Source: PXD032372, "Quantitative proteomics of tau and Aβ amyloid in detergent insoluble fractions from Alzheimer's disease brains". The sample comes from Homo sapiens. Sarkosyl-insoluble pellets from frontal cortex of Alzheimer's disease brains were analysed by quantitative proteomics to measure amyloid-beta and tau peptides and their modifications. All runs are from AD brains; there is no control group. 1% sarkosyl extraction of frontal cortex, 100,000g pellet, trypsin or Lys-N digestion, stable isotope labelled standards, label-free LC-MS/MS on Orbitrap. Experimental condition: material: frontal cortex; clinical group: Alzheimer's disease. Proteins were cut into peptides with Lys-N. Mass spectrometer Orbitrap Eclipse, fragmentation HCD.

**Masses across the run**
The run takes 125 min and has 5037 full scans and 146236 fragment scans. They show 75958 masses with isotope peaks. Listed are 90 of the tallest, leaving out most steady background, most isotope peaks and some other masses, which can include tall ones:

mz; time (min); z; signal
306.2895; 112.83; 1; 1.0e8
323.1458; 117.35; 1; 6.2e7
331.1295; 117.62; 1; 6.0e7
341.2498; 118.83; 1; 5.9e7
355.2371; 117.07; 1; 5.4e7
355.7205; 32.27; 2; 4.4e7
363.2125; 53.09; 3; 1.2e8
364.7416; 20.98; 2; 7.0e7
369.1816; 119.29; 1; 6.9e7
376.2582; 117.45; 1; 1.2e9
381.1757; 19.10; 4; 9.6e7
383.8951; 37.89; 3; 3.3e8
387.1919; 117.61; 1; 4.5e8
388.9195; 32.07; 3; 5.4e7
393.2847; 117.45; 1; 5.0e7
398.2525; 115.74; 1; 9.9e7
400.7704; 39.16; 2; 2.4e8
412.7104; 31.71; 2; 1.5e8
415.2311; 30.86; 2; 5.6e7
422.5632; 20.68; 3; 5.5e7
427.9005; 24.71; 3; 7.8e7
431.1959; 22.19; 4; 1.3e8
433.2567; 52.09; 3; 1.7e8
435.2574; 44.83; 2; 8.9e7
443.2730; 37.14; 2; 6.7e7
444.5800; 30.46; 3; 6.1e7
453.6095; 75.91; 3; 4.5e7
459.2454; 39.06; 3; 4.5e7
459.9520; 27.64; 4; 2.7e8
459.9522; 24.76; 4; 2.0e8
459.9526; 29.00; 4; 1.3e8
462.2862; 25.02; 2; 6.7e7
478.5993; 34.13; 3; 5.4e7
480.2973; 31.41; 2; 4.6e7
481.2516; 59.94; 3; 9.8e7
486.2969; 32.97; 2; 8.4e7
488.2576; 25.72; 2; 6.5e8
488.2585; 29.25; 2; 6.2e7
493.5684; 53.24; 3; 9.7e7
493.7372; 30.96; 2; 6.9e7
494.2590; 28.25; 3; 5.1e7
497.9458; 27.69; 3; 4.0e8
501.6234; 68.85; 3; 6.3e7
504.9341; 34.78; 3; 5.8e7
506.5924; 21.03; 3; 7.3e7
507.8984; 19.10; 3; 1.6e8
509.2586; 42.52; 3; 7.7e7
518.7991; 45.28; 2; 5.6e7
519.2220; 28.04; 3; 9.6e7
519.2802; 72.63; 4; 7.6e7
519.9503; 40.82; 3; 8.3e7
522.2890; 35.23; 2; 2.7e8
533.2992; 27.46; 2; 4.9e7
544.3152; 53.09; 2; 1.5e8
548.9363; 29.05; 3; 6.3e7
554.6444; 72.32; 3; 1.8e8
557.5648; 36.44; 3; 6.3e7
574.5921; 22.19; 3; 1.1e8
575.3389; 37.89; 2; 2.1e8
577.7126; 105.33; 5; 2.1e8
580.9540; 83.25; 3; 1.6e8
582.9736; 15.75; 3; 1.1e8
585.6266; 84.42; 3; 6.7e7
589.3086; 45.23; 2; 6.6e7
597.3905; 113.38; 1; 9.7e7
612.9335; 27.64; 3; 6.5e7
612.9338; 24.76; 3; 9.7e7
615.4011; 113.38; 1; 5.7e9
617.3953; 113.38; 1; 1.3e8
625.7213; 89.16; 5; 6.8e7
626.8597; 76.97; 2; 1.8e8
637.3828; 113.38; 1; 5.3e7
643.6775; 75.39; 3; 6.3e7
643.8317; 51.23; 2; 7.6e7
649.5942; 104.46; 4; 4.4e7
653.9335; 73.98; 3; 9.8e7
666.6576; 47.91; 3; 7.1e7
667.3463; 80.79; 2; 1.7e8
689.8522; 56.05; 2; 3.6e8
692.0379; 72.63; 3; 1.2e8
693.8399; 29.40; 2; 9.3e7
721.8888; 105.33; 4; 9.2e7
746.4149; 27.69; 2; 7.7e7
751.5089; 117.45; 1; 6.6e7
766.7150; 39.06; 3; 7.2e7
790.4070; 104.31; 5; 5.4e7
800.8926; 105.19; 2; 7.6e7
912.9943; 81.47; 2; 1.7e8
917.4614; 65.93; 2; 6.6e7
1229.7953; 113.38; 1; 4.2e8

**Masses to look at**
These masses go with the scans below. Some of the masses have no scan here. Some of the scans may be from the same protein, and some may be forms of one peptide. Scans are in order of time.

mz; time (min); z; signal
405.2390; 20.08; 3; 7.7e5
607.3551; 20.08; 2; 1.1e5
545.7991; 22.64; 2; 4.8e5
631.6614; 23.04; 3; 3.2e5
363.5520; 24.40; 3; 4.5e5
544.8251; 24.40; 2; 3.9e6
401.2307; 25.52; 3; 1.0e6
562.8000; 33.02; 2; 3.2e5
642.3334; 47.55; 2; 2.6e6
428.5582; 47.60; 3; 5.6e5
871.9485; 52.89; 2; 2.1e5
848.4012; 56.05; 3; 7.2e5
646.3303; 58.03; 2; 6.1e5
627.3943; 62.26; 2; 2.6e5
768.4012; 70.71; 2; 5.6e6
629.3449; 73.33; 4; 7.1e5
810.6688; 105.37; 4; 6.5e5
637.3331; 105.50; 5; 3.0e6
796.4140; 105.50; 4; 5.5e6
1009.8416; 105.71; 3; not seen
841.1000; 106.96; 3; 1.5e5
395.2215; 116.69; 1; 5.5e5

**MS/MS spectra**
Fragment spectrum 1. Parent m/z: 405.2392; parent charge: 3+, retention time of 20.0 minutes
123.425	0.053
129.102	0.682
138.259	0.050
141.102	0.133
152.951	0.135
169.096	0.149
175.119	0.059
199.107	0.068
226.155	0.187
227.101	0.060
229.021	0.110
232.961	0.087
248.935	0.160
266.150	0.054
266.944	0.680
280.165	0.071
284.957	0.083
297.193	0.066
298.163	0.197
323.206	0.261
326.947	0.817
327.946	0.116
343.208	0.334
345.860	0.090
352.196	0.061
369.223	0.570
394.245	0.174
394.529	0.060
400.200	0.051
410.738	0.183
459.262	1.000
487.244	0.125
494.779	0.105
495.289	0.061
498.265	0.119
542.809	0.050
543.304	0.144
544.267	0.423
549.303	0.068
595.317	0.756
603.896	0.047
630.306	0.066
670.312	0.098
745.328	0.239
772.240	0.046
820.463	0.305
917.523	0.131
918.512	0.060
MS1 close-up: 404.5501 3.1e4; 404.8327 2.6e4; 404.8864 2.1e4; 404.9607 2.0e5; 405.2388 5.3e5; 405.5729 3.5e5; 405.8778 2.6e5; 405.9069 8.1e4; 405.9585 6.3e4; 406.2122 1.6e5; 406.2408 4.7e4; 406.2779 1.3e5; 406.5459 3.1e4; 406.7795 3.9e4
Ions assigned:
141.102: int PA-CO
169.096: int PA
199.107: int PE-CO
226.155: b2
227.101: int PE
266.150: int PAP
280.165: b3-NH3
297.193: b3
298.163: y5 2+
323.206: int PPK
352.196: y3-NH3
369.223: y3
394.245: b4
410.738: y7 2+
459.262: y8 2+
494.779: y9 2+
498.265: y4
543.304: y10 2+
549.303: int PPKPE
595.317: y5
820.463: y7
917.523: y8
Top candidate: KPAPPKPEPRP
How sure: confident
From: High mobility group nucleosome-binding domain-containing protein 4 (HMGN4, O00479)

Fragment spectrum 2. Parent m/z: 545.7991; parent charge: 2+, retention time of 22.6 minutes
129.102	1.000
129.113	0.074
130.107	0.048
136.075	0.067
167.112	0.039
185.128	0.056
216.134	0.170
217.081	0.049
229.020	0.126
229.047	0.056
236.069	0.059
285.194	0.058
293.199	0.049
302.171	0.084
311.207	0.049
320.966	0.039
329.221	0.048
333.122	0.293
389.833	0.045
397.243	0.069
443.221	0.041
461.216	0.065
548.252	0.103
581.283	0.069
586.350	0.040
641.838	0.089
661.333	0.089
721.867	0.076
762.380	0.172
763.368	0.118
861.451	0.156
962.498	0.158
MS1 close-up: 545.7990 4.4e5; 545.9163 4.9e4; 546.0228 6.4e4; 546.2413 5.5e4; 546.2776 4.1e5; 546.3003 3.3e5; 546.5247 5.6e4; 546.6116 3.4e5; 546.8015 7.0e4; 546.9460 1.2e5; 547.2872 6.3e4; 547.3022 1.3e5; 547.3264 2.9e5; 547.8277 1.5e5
Ions assigned:
236.069: y2
302.171: int TVT
311.207: b3-H2O
329.221: b3
333.122: y3
461.216: y4
548.252: y5
661.333: y6
762.380: y7
861.451: y8
962.498: y9
Top candidate: KTVTISKPC[Carbamidomethyl]G
How sure: confident
From: Pleiotrophin (PTN, P21246)

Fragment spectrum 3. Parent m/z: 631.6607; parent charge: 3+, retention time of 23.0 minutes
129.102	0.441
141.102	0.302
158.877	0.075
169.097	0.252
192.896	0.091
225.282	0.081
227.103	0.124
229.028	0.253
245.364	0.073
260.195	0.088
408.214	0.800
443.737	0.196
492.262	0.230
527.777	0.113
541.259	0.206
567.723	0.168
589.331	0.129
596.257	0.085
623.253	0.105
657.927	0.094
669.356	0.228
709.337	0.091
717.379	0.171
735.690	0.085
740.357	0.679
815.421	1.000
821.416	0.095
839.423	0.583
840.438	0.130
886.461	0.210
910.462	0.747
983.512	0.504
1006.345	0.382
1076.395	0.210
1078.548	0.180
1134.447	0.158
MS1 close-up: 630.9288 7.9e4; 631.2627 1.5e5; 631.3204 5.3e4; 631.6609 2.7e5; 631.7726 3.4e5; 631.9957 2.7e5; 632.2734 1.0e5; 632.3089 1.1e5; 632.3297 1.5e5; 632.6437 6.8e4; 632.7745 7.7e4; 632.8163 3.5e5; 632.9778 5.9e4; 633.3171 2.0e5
Ions assigned:
141.102: int AP-CO
169.097: int AP
227.103: int PE
408.214: y7 2+
443.737: y8 2+
492.262: y9 2+
527.777: y10 2+
541.259: int PEGEK
589.331: y5
669.356: int PEGEKK
740.357: b8
815.421: y7
821.416: b9-H2O
839.423: b9
886.461: y8
910.462: b10
983.512: y9
1078.548: b12
Top candidate: KAEAGPEGVAPAPEGEKKQ
How sure: probable
From: Hypoxia up-regulated protein 1 (HYOU1, Q9Y4L1)

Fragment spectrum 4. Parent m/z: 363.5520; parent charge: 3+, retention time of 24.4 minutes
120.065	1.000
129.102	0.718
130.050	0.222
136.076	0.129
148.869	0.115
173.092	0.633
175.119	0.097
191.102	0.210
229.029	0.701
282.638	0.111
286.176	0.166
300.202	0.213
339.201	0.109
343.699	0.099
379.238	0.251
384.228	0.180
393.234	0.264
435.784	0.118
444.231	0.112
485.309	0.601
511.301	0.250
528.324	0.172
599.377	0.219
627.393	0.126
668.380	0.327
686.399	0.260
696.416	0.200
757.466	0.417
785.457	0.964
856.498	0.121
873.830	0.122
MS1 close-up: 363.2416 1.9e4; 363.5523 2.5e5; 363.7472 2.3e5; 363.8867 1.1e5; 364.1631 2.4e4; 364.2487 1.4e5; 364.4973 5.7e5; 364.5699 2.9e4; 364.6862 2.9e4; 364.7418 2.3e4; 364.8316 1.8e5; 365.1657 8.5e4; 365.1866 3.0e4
Ions assigned:
120.065: y1
173.092: y2-H2O
191.102: y2
286.176: y3-H2O
384.228: b8-H2O 2+
393.234: b8 2+
511.301: b5-NH3
528.324: b5
627.393: b6
696.416: b7-H2O
757.466: a8
785.457: b8
Top candidate: KRTAAVSAIAT
How sure: confident
From: Ketimine reductase mu-crystallin (CRYM, Q14894)

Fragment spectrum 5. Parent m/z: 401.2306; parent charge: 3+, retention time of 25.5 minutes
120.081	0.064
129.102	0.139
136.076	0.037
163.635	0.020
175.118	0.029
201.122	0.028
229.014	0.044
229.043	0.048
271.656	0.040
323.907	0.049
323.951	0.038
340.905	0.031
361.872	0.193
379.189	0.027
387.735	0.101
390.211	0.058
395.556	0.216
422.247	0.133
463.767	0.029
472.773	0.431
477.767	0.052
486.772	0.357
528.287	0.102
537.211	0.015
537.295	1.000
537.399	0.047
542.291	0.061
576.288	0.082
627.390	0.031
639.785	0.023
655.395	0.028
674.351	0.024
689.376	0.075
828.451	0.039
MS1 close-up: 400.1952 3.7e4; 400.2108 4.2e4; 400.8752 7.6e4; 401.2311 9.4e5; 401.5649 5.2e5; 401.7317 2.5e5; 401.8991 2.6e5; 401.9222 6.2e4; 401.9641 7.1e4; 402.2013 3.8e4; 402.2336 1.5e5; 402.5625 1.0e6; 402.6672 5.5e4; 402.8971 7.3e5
Ions assigned:
390.211: y3
395.556: prec-NH3 3+
463.767: b7 2+
472.773: y7 2+
528.287: y8-H2O 2+
537.295: y8 2+
576.288: y4
689.376: y5
828.451: y6-NH3
Top candidate: KEVRIWNRT
How sure: confident
From: Ketimine reductase mu-crystallin (CRYM, Q14894)

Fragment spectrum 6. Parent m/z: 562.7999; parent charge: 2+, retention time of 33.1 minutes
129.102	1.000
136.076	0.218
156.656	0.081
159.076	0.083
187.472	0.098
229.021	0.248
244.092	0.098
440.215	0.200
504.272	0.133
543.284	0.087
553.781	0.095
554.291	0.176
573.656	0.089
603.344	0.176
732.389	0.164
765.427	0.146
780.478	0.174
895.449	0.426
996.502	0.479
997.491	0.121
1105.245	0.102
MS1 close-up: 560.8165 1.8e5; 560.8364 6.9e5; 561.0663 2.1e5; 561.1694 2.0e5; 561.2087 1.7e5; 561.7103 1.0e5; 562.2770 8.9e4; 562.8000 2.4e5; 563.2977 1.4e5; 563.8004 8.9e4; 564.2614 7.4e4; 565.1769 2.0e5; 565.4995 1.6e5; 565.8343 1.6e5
Ions assigned:
136.076: immonium Y
504.272: y4
554.291: prec-NH3 2+
603.344: y5
732.389: y6
895.449: y7
996.502: y8
Top candidate: KTYEVSLRE
How sure: confident
From: DNA damage-binding protein 1 (DDB1, Q16531)

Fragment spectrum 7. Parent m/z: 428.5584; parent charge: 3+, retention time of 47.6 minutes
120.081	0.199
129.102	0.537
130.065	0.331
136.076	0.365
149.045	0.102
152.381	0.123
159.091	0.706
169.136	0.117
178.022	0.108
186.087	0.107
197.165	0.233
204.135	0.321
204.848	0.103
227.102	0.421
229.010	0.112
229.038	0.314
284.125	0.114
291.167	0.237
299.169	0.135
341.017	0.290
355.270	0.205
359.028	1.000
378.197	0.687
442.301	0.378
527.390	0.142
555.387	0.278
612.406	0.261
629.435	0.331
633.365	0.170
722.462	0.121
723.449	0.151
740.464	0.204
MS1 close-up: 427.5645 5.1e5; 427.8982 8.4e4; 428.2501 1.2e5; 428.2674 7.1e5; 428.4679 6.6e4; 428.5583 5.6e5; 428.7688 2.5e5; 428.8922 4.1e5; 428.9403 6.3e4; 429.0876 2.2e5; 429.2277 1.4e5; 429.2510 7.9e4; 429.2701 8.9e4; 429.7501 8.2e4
Ions assigned:
129.102: y1-H2O
136.076: immonium Y
159.091: immonium W
169.136: b3-H2O 2+
204.135: y2
291.167: y3
355.270: b3
378.197: y4
633.365: b5
Top candidate: KLIYDSWSSGK
How sure: confident
From: Ketimine reductase mu-crystallin (CRYM, Q14894)

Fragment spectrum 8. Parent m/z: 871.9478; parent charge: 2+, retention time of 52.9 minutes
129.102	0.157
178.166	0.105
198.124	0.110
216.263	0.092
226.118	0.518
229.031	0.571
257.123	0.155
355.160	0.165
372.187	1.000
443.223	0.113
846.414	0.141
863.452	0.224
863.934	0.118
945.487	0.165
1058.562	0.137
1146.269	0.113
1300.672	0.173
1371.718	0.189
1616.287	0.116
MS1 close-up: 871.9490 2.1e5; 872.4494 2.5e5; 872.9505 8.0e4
Ions assigned:
198.124: int PQ-CO
226.118: int PQ
257.123: y2-H2O
355.160: y3-NH3
372.187: y3
443.223: y4
846.414: b8
945.487: b9
1058.562: b10
1300.672: b12
1371.718: b13
Top candidate: KLSSTEEAVLNQAPQQ
How sure: probable
From: Isoform 3 of Microtubule-associated protein 4 (MAP4, P27816-3)

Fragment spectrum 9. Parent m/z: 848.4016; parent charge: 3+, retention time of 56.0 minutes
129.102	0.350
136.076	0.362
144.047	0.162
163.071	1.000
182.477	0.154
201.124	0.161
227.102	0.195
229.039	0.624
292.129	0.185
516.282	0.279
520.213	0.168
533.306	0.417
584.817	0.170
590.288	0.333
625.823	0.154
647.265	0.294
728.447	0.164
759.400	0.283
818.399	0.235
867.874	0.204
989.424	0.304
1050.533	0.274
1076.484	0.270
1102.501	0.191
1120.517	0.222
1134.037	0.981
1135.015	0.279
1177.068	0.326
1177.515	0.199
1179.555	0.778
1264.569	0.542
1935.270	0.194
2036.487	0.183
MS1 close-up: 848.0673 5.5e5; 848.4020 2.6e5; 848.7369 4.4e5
Ions assigned:
136.076: immonium Y
163.071: y2
201.124: int IS
227.102: int PE
292.129: int YQ
516.282: b4-NH3
533.306: b4
590.288: b9 2+
647.265: int PEYQE
759.400: b6
818.399: y7
1050.533: b8
1076.484: y9
1134.037: b18 2+
1177.515: y10
1179.555: b9
1264.569: y11
Top candidate: KLYQPEYQEVSTEEQREEISG with an M+1 precursor
How sure: confident
From: Hypoxia up-regulated protein 1 (HYOU1, Q9Y4L1)

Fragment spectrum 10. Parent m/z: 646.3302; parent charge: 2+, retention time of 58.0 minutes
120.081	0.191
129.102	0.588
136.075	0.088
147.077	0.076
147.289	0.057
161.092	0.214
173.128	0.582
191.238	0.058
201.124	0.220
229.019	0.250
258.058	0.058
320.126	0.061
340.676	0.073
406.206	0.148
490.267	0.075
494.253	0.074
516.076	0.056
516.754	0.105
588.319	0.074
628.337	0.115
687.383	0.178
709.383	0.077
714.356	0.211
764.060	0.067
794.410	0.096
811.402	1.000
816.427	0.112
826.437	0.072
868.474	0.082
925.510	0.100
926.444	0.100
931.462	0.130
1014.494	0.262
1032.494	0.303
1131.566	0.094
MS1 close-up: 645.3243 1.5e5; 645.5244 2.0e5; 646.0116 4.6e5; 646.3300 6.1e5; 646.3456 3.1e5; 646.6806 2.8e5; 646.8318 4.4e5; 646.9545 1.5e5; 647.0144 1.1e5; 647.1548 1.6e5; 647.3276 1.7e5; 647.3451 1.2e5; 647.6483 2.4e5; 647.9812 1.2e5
Ions assigned:
161.092: y2
516.754: b10 2+
588.319: b6
687.383: b7
816.427: b8
931.462: b9
1014.494: b10-H2O
1032.494: b10
1131.566: b11
Top candidate: KSLGMAVEDTVAA
How sure: confident
From: Ketimine reductase mu-crystallin (CRYM, Q14894)

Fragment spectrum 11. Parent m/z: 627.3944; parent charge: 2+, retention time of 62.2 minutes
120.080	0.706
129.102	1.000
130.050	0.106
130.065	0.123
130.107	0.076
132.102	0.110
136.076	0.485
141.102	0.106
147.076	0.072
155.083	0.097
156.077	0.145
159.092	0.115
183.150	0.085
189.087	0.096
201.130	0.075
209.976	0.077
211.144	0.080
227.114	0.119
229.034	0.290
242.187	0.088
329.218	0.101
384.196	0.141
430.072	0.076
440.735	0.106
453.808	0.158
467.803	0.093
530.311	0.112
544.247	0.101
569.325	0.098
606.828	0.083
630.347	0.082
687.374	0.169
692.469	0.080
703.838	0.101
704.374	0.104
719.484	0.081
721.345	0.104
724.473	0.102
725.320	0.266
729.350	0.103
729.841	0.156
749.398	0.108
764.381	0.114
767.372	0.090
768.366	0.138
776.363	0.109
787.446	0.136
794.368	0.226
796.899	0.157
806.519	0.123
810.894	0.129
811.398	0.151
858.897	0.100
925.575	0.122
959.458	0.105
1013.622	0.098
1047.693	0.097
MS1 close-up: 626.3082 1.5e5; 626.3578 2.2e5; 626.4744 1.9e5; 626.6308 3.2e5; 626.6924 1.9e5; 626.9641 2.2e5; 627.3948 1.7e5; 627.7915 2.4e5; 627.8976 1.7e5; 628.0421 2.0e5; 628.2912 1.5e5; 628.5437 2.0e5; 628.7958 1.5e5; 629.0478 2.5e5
Ions assigned:
189.087: y2-H2O
242.187: b2
329.218: b3
467.803: b9 2+
724.473: b7
925.575: y9
1047.693: b10
Top candidate: KLSPGKLPILST
How sure: probable
From: Isoform 3 of Microtubule-associated protein 4 (MAP4, P27816-3)

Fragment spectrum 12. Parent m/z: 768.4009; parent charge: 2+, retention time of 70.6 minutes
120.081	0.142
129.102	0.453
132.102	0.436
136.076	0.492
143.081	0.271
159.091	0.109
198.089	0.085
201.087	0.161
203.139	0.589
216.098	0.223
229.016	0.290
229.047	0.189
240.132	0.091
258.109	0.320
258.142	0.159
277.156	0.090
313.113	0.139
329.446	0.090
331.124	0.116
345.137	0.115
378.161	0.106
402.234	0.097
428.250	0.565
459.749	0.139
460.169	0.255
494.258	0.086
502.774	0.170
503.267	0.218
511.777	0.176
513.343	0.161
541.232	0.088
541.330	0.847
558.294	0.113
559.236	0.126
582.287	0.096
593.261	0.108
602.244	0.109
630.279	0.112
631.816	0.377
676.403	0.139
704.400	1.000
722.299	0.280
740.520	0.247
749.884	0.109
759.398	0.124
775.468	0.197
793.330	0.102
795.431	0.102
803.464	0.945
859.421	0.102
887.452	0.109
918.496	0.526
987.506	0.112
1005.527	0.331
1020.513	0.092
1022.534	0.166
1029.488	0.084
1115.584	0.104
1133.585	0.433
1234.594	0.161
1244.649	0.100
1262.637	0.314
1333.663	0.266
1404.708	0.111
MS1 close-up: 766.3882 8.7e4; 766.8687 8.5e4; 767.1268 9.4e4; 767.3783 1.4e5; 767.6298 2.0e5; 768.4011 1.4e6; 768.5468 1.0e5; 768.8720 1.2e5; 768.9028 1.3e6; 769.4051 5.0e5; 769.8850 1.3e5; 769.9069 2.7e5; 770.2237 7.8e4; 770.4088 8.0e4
Ions assigned:
132.102: y1
136.076: immonium Y
143.081: int AA
198.089: int SQ-H2O
201.087: int EA
203.139: y2
216.098: int SQ
240.132: b2-H2O
258.109: int QE
258.142: b2
277.156: int LY
313.113: int DSQ-H2O
331.124: int DSQ
402.234: b7 2+
428.250: b4
459.749: b8 2+
460.169: int DSQE
494.258: b9-H2O 2+
503.267: b9 2+
513.343: a5
541.330: b5
558.294: b10-H2O 2+
631.816: b11 2+
676.403: a6
704.400: b6
759.398: prec-H2O 2+
775.468: a7
803.464: b7
918.496: b8
987.506: b9-H2O
1005.527: b9
1115.584: b10-H2O
1133.585: b10
1262.637: b11
1333.663: b12
1404.708: b13
Top candidate: KEAVLYVDSQEAAL
How sure: confident
From: Ketimine reductase mu-crystallin (CRYM, Q14894)

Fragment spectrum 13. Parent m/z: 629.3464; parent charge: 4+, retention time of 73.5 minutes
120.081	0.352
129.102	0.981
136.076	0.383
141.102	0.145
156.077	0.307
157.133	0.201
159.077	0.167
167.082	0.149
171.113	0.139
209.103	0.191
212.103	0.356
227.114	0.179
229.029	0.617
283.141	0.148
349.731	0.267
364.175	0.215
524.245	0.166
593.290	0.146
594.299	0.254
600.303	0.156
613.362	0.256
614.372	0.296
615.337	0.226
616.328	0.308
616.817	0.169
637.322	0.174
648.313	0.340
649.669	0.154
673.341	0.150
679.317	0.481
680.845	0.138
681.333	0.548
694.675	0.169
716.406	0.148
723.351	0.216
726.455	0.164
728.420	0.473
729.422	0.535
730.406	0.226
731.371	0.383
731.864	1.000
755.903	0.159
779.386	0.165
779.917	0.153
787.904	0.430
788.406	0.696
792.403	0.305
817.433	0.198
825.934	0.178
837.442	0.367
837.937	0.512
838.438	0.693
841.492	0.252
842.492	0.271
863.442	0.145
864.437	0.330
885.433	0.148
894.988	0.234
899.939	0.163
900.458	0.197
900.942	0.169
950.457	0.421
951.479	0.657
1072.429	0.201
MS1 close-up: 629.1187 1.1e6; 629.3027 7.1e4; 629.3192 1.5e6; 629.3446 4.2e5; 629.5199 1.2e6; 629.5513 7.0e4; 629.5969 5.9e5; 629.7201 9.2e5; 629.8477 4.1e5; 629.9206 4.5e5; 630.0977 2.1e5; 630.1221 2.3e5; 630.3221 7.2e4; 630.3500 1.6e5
Ions assigned: no assignments
Top candidate: unassigned

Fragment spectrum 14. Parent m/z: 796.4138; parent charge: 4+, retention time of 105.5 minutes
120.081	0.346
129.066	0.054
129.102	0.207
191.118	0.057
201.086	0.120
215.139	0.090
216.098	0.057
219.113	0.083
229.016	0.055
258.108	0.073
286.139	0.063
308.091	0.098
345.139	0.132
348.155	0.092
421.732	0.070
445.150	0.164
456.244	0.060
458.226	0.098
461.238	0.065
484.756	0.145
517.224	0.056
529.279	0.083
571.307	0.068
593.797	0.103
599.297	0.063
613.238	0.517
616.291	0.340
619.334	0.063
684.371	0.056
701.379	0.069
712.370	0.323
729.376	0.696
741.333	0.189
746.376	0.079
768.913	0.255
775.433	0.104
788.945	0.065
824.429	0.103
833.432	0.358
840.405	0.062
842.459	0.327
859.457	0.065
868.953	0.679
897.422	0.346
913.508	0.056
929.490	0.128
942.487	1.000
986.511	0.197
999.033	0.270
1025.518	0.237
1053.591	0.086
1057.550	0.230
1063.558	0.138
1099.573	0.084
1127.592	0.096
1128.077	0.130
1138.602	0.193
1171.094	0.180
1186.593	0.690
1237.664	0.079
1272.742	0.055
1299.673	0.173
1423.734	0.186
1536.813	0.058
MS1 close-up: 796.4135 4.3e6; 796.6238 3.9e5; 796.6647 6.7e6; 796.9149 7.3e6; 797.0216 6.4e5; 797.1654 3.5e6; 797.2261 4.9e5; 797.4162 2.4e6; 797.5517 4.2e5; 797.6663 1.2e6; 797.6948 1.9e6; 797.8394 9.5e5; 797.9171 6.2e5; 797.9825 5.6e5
Ions assigned:
120.081: immonium F
129.066: int GA
191.118: int FA-CO
201.086: int AE
216.098: int SGA
219.113: int FA
258.108: int GAE
286.139: int GEV
308.091: y2
345.139: int SGAE
348.155: int FAE
421.732: b8 2+
445.150: y3
456.244: y12 3+
461.238: int AEIF
484.756: b10-H2O 2+
517.224: b5
529.279: b11 2+
593.797: b12 2+
613.238: y5
616.291: b6
619.334: y11 2+
701.379: a7
712.370: y13 2+
729.376: b7
741.333: y6
768.913: y14 2+
824.429: y15-H2O 2+
833.432: y15 2+
840.405: y7
842.459: b8
868.953: y16 2+
897.422: y8
913.508: b27 3+
929.490: b9
942.487: y17 2+
986.511: b10
999.033: y18 2+
1025.518: y9
1057.550: b11
1063.558: y19 2+
1138.602: y10
1171.094: y22 2+
1186.593: b12
1237.664: y11
1299.673: b13
1423.734: y13
1536.813: y14
Top candidate: KESGDVLLSGAEIFAELGEVIKGVKPAHC[Carbamidomethyl]E
How sure: confident
From: Ketimine reductase mu-crystallin (CRYM, Q14894)

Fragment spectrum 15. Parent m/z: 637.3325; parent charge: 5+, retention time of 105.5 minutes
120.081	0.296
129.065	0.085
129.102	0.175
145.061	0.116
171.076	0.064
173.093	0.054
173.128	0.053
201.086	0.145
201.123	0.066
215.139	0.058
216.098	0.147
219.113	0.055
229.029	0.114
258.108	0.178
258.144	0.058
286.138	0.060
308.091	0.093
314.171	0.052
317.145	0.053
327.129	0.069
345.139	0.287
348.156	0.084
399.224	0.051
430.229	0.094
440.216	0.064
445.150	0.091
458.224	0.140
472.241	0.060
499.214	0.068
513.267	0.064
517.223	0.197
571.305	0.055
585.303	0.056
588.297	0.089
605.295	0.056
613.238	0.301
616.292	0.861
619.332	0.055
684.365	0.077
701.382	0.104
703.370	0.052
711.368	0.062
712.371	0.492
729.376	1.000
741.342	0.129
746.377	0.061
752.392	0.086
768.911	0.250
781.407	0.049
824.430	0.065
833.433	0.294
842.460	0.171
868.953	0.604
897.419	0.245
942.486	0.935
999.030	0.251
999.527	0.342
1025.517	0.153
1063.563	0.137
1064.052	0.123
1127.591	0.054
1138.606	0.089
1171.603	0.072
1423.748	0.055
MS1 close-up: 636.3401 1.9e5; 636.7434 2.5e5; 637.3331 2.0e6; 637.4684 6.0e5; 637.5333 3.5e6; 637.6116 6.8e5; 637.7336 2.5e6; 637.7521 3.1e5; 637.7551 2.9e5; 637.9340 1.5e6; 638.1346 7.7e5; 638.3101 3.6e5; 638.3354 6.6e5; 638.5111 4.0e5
Same neutral mass as scan 14, at another charge and at about the same time. Recurring here: scan 14's y13, y13 2+, y14 2+, y15 2+, y16 2+, y17 2+, y18 2+ and y19 2+.
Ions assigned:
120.081: immonium F
129.065: int GA
145.061: int SG
173.093: b3 2+
173.128: int LS-CO
201.086: int AE
201.123: int LS
216.098: int SGA
219.113: int FA
258.108: int GAE
258.144: b2
286.138: int GEV
308.091: y2
314.171: int AEI
345.139: int SGAE
348.156: int FAE
399.224: int LGEV
440.216: y8-H2O 2+
445.150: y3
499.214: b5-H2O
513.267: y9 2+
517.223: b5
588.297: a6
613.238: y5
616.292: b6
619.332: y11 2+
701.382: a7
703.370: y13-H2O 2+
711.368: b7-H2O
712.371: y13 2+
729.376: b7
741.342: y6
768.911: y14 2+
824.430: y15-H2O 2+
833.433: y15 2+
842.460: b8
868.953: y16 2+
897.419: y8
942.486: y17 2+
999.030: y18 2+
999.527: y18 2+ 13C
1025.517: y9
1063.563: y19 2+
1127.591: y21 2+
1138.606: y10
1423.748: y13
Top candidate: KESGDVLLSGAEIFAELGEVIKGVKPAHC[Carbamidomethyl]E
How sure: confident
From: Ketimine reductase mu-crystallin (CRYM, Q14894)

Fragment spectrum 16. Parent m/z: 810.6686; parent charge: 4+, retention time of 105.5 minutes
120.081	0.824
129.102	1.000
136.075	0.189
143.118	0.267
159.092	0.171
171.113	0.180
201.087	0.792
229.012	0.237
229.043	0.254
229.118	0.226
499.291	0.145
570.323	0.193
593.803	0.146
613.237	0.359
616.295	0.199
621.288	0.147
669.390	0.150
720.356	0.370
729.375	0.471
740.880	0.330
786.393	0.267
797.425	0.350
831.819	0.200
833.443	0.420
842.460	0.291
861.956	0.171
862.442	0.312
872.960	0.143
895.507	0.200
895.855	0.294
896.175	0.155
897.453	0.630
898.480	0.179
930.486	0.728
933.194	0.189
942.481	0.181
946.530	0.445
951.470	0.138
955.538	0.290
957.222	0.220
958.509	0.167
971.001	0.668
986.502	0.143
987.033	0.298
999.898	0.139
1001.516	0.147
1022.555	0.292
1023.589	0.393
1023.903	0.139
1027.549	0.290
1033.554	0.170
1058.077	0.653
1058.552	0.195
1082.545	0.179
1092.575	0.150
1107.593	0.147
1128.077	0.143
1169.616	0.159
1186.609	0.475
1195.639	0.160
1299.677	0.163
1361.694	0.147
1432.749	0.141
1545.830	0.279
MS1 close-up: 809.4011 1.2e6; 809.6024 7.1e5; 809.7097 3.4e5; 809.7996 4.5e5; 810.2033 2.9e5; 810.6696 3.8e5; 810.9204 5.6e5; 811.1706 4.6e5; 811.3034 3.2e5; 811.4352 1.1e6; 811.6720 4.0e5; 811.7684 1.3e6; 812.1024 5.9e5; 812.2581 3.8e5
Ions assigned:
120.081: immonium F
593.803: b12 2+
613.237: y5
616.295: b6
729.375: b7
740.880: y13 2+
797.425: y14 2+
842.460: b8
861.956: y15 2+
897.453: y16 2+
971.001: y17 2+
986.502: b10
1027.549: y18 2+
1082.545: y9
1186.609: b12
1195.639: y10
1299.677: b13
Top candidate: KESGDVLLSGAEIFAELGEVIKGVK[Carbamidomethyl]PAHC[Carbamidomethyl]E
How sure: unlikely
Competing matches: KESGDVLLSGAEIFAELGEVIK[Carbamidomethyl]GVKPAHC[Carbamidomethyl]E (unlikely)
From: Ketimine reductase mu-crystallin (CRYM, Q14894), if the peptide is right

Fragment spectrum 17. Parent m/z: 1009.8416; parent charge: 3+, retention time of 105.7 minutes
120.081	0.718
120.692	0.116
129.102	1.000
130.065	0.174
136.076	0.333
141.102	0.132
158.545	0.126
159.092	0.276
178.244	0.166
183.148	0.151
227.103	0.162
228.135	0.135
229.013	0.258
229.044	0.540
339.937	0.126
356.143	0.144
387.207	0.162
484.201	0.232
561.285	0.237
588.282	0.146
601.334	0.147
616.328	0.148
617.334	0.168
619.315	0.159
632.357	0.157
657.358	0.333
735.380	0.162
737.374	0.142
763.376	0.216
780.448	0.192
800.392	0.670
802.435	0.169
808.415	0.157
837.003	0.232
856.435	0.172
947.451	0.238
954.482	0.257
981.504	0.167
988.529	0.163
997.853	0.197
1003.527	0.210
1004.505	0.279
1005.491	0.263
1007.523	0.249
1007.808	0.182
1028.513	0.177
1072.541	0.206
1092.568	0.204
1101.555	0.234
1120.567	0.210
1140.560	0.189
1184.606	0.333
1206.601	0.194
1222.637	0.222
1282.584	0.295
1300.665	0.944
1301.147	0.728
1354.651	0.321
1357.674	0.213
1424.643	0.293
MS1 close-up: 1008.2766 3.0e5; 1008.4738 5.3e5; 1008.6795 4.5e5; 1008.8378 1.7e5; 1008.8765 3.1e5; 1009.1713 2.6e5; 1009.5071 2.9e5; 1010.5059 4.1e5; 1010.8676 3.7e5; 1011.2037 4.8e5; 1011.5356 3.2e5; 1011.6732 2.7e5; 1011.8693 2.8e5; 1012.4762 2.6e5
Ions assigned:
120.081: immonium F
136.076: immonium Y
356.143: int PEE
484.201: int PEEQ
617.334: b11 2+
619.315: int PDVGHL
737.374: b14-NH3 2+
800.392: y7
802.435: b15 2+
808.415: b7
947.451: y8
954.482: y18 2+
1003.527: b19-H2O 2+
1092.568: a10
1101.555: y21-H2O 2+
1120.567: b10
1282.584: y11
1424.643: y13
Top candidate: KVPEEQPPNTLIGSLAADYGFPDVGHLY
How sure: probable
From: Protocadherin-1 (PCDH1, Q08174)

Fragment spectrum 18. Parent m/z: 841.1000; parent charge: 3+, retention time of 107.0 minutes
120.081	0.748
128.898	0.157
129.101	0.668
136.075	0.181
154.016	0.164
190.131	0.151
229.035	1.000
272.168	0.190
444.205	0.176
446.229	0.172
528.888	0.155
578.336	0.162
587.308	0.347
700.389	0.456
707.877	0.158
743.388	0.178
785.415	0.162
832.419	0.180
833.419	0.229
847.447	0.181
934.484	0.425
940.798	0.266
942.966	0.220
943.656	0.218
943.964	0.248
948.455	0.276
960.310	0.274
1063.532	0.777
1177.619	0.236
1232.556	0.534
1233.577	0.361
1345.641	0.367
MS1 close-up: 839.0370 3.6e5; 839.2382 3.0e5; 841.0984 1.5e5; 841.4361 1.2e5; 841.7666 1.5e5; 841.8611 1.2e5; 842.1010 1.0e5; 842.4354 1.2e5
Ions assigned:
120.081: immonium F
272.168: y2
587.308: y5
700.389: y6
832.419: b8
847.447: y7
934.484: y8
1063.532: y9
1232.556: b12
1345.641: b13
Top candidate: KTEPATGFIDGDLIESFLDISRP
How sure: probable
From: DNA damage-binding protein 1 (DDB1, Q16531)

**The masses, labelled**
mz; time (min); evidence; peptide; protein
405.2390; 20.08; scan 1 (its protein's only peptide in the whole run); KPAPPKPEPRP; HMGN4 (rests on one peptide)
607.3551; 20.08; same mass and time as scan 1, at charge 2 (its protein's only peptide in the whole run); KPAPPKPEPRP; HMGN4 (rests on one peptide)
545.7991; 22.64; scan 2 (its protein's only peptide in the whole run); KTVTISKPC[Carbamidomethyl]G; PTN (rests on one peptide)
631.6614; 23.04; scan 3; KAEAGPEGVAPAPEGEKKQ; HYOU1
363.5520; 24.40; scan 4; KRTAAVSAIAT; CRYM
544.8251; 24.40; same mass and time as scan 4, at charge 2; KRTAAVSAIAT; CRYM
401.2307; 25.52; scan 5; KEVRIWNRT; CRYM
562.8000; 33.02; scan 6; KTYEVSLRE; DDB1
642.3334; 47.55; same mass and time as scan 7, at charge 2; KLIYDSWSSGK; CRYM
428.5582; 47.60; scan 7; KLIYDSWSSGK; CRYM
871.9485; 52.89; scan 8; KLSSTEEAVLNQAPQQ; MAP4
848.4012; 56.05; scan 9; KLYQPEYQEVSTEEQREEISG with an M+1 precursor; HYOU1
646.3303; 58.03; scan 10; KSLGMAVEDTVAA; CRYM
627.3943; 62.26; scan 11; KLSPGKLPILST; MAP4
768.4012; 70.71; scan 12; KEAVLYVDSQEAAL; CRYM
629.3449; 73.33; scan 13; unassigned; -
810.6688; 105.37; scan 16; KESGDVLLSGAEIFAELGEVIKGVK[Carbamidomethyl]PAHC[Carbamidomethyl]E (only a guess); CRYM, if the peptide is right
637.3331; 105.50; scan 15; KESGDVLLSGAEIFAELGEVIKGVKPAHC[Carbamidomethyl]E; CRYM
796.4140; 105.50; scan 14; KESGDVLLSGAEIFAELGEVIKGVKPAHC[Carbamidomethyl]E; CRYM
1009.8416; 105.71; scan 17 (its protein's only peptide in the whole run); KVPEEQPPNTLIGSLAADYGFPDVGHLY; PCDH1 (rests on one peptide)
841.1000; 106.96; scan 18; KTEPATGFIDGDLIESFLDISRP; DDB1
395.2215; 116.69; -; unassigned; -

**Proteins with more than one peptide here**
- Scans 3 and 9: 2 peptides of Hypoxia up-regulated protein 1 (HYOU1, Q9Y4L1). These scans cover residues 669-687 and 753-773 of its 999 residues.
- Scans 4, 5, 7, 10, 12, 14 and 15: 6 peptides of Ketimine reductase mu-crystallin (CRYM, Q14894). These scans cover residues 118-128, 162-170, 242-285 and 291-314 of its 314 residues. Scan 16 may belong here too.
- Scans 6 and 18: 2 peptides of DNA damage-binding protein 1 (DDB1, Q16531). These scans cover residues 191-199 and 1081-1103 of its 1140 residues.
- Scans 8 and 11: 2 peptides of Isoform 3 of Microtubule-associated protein 4 (MAP4, P27816-3). These scans cover residues 278-293 and 368-379 of its 539 residues.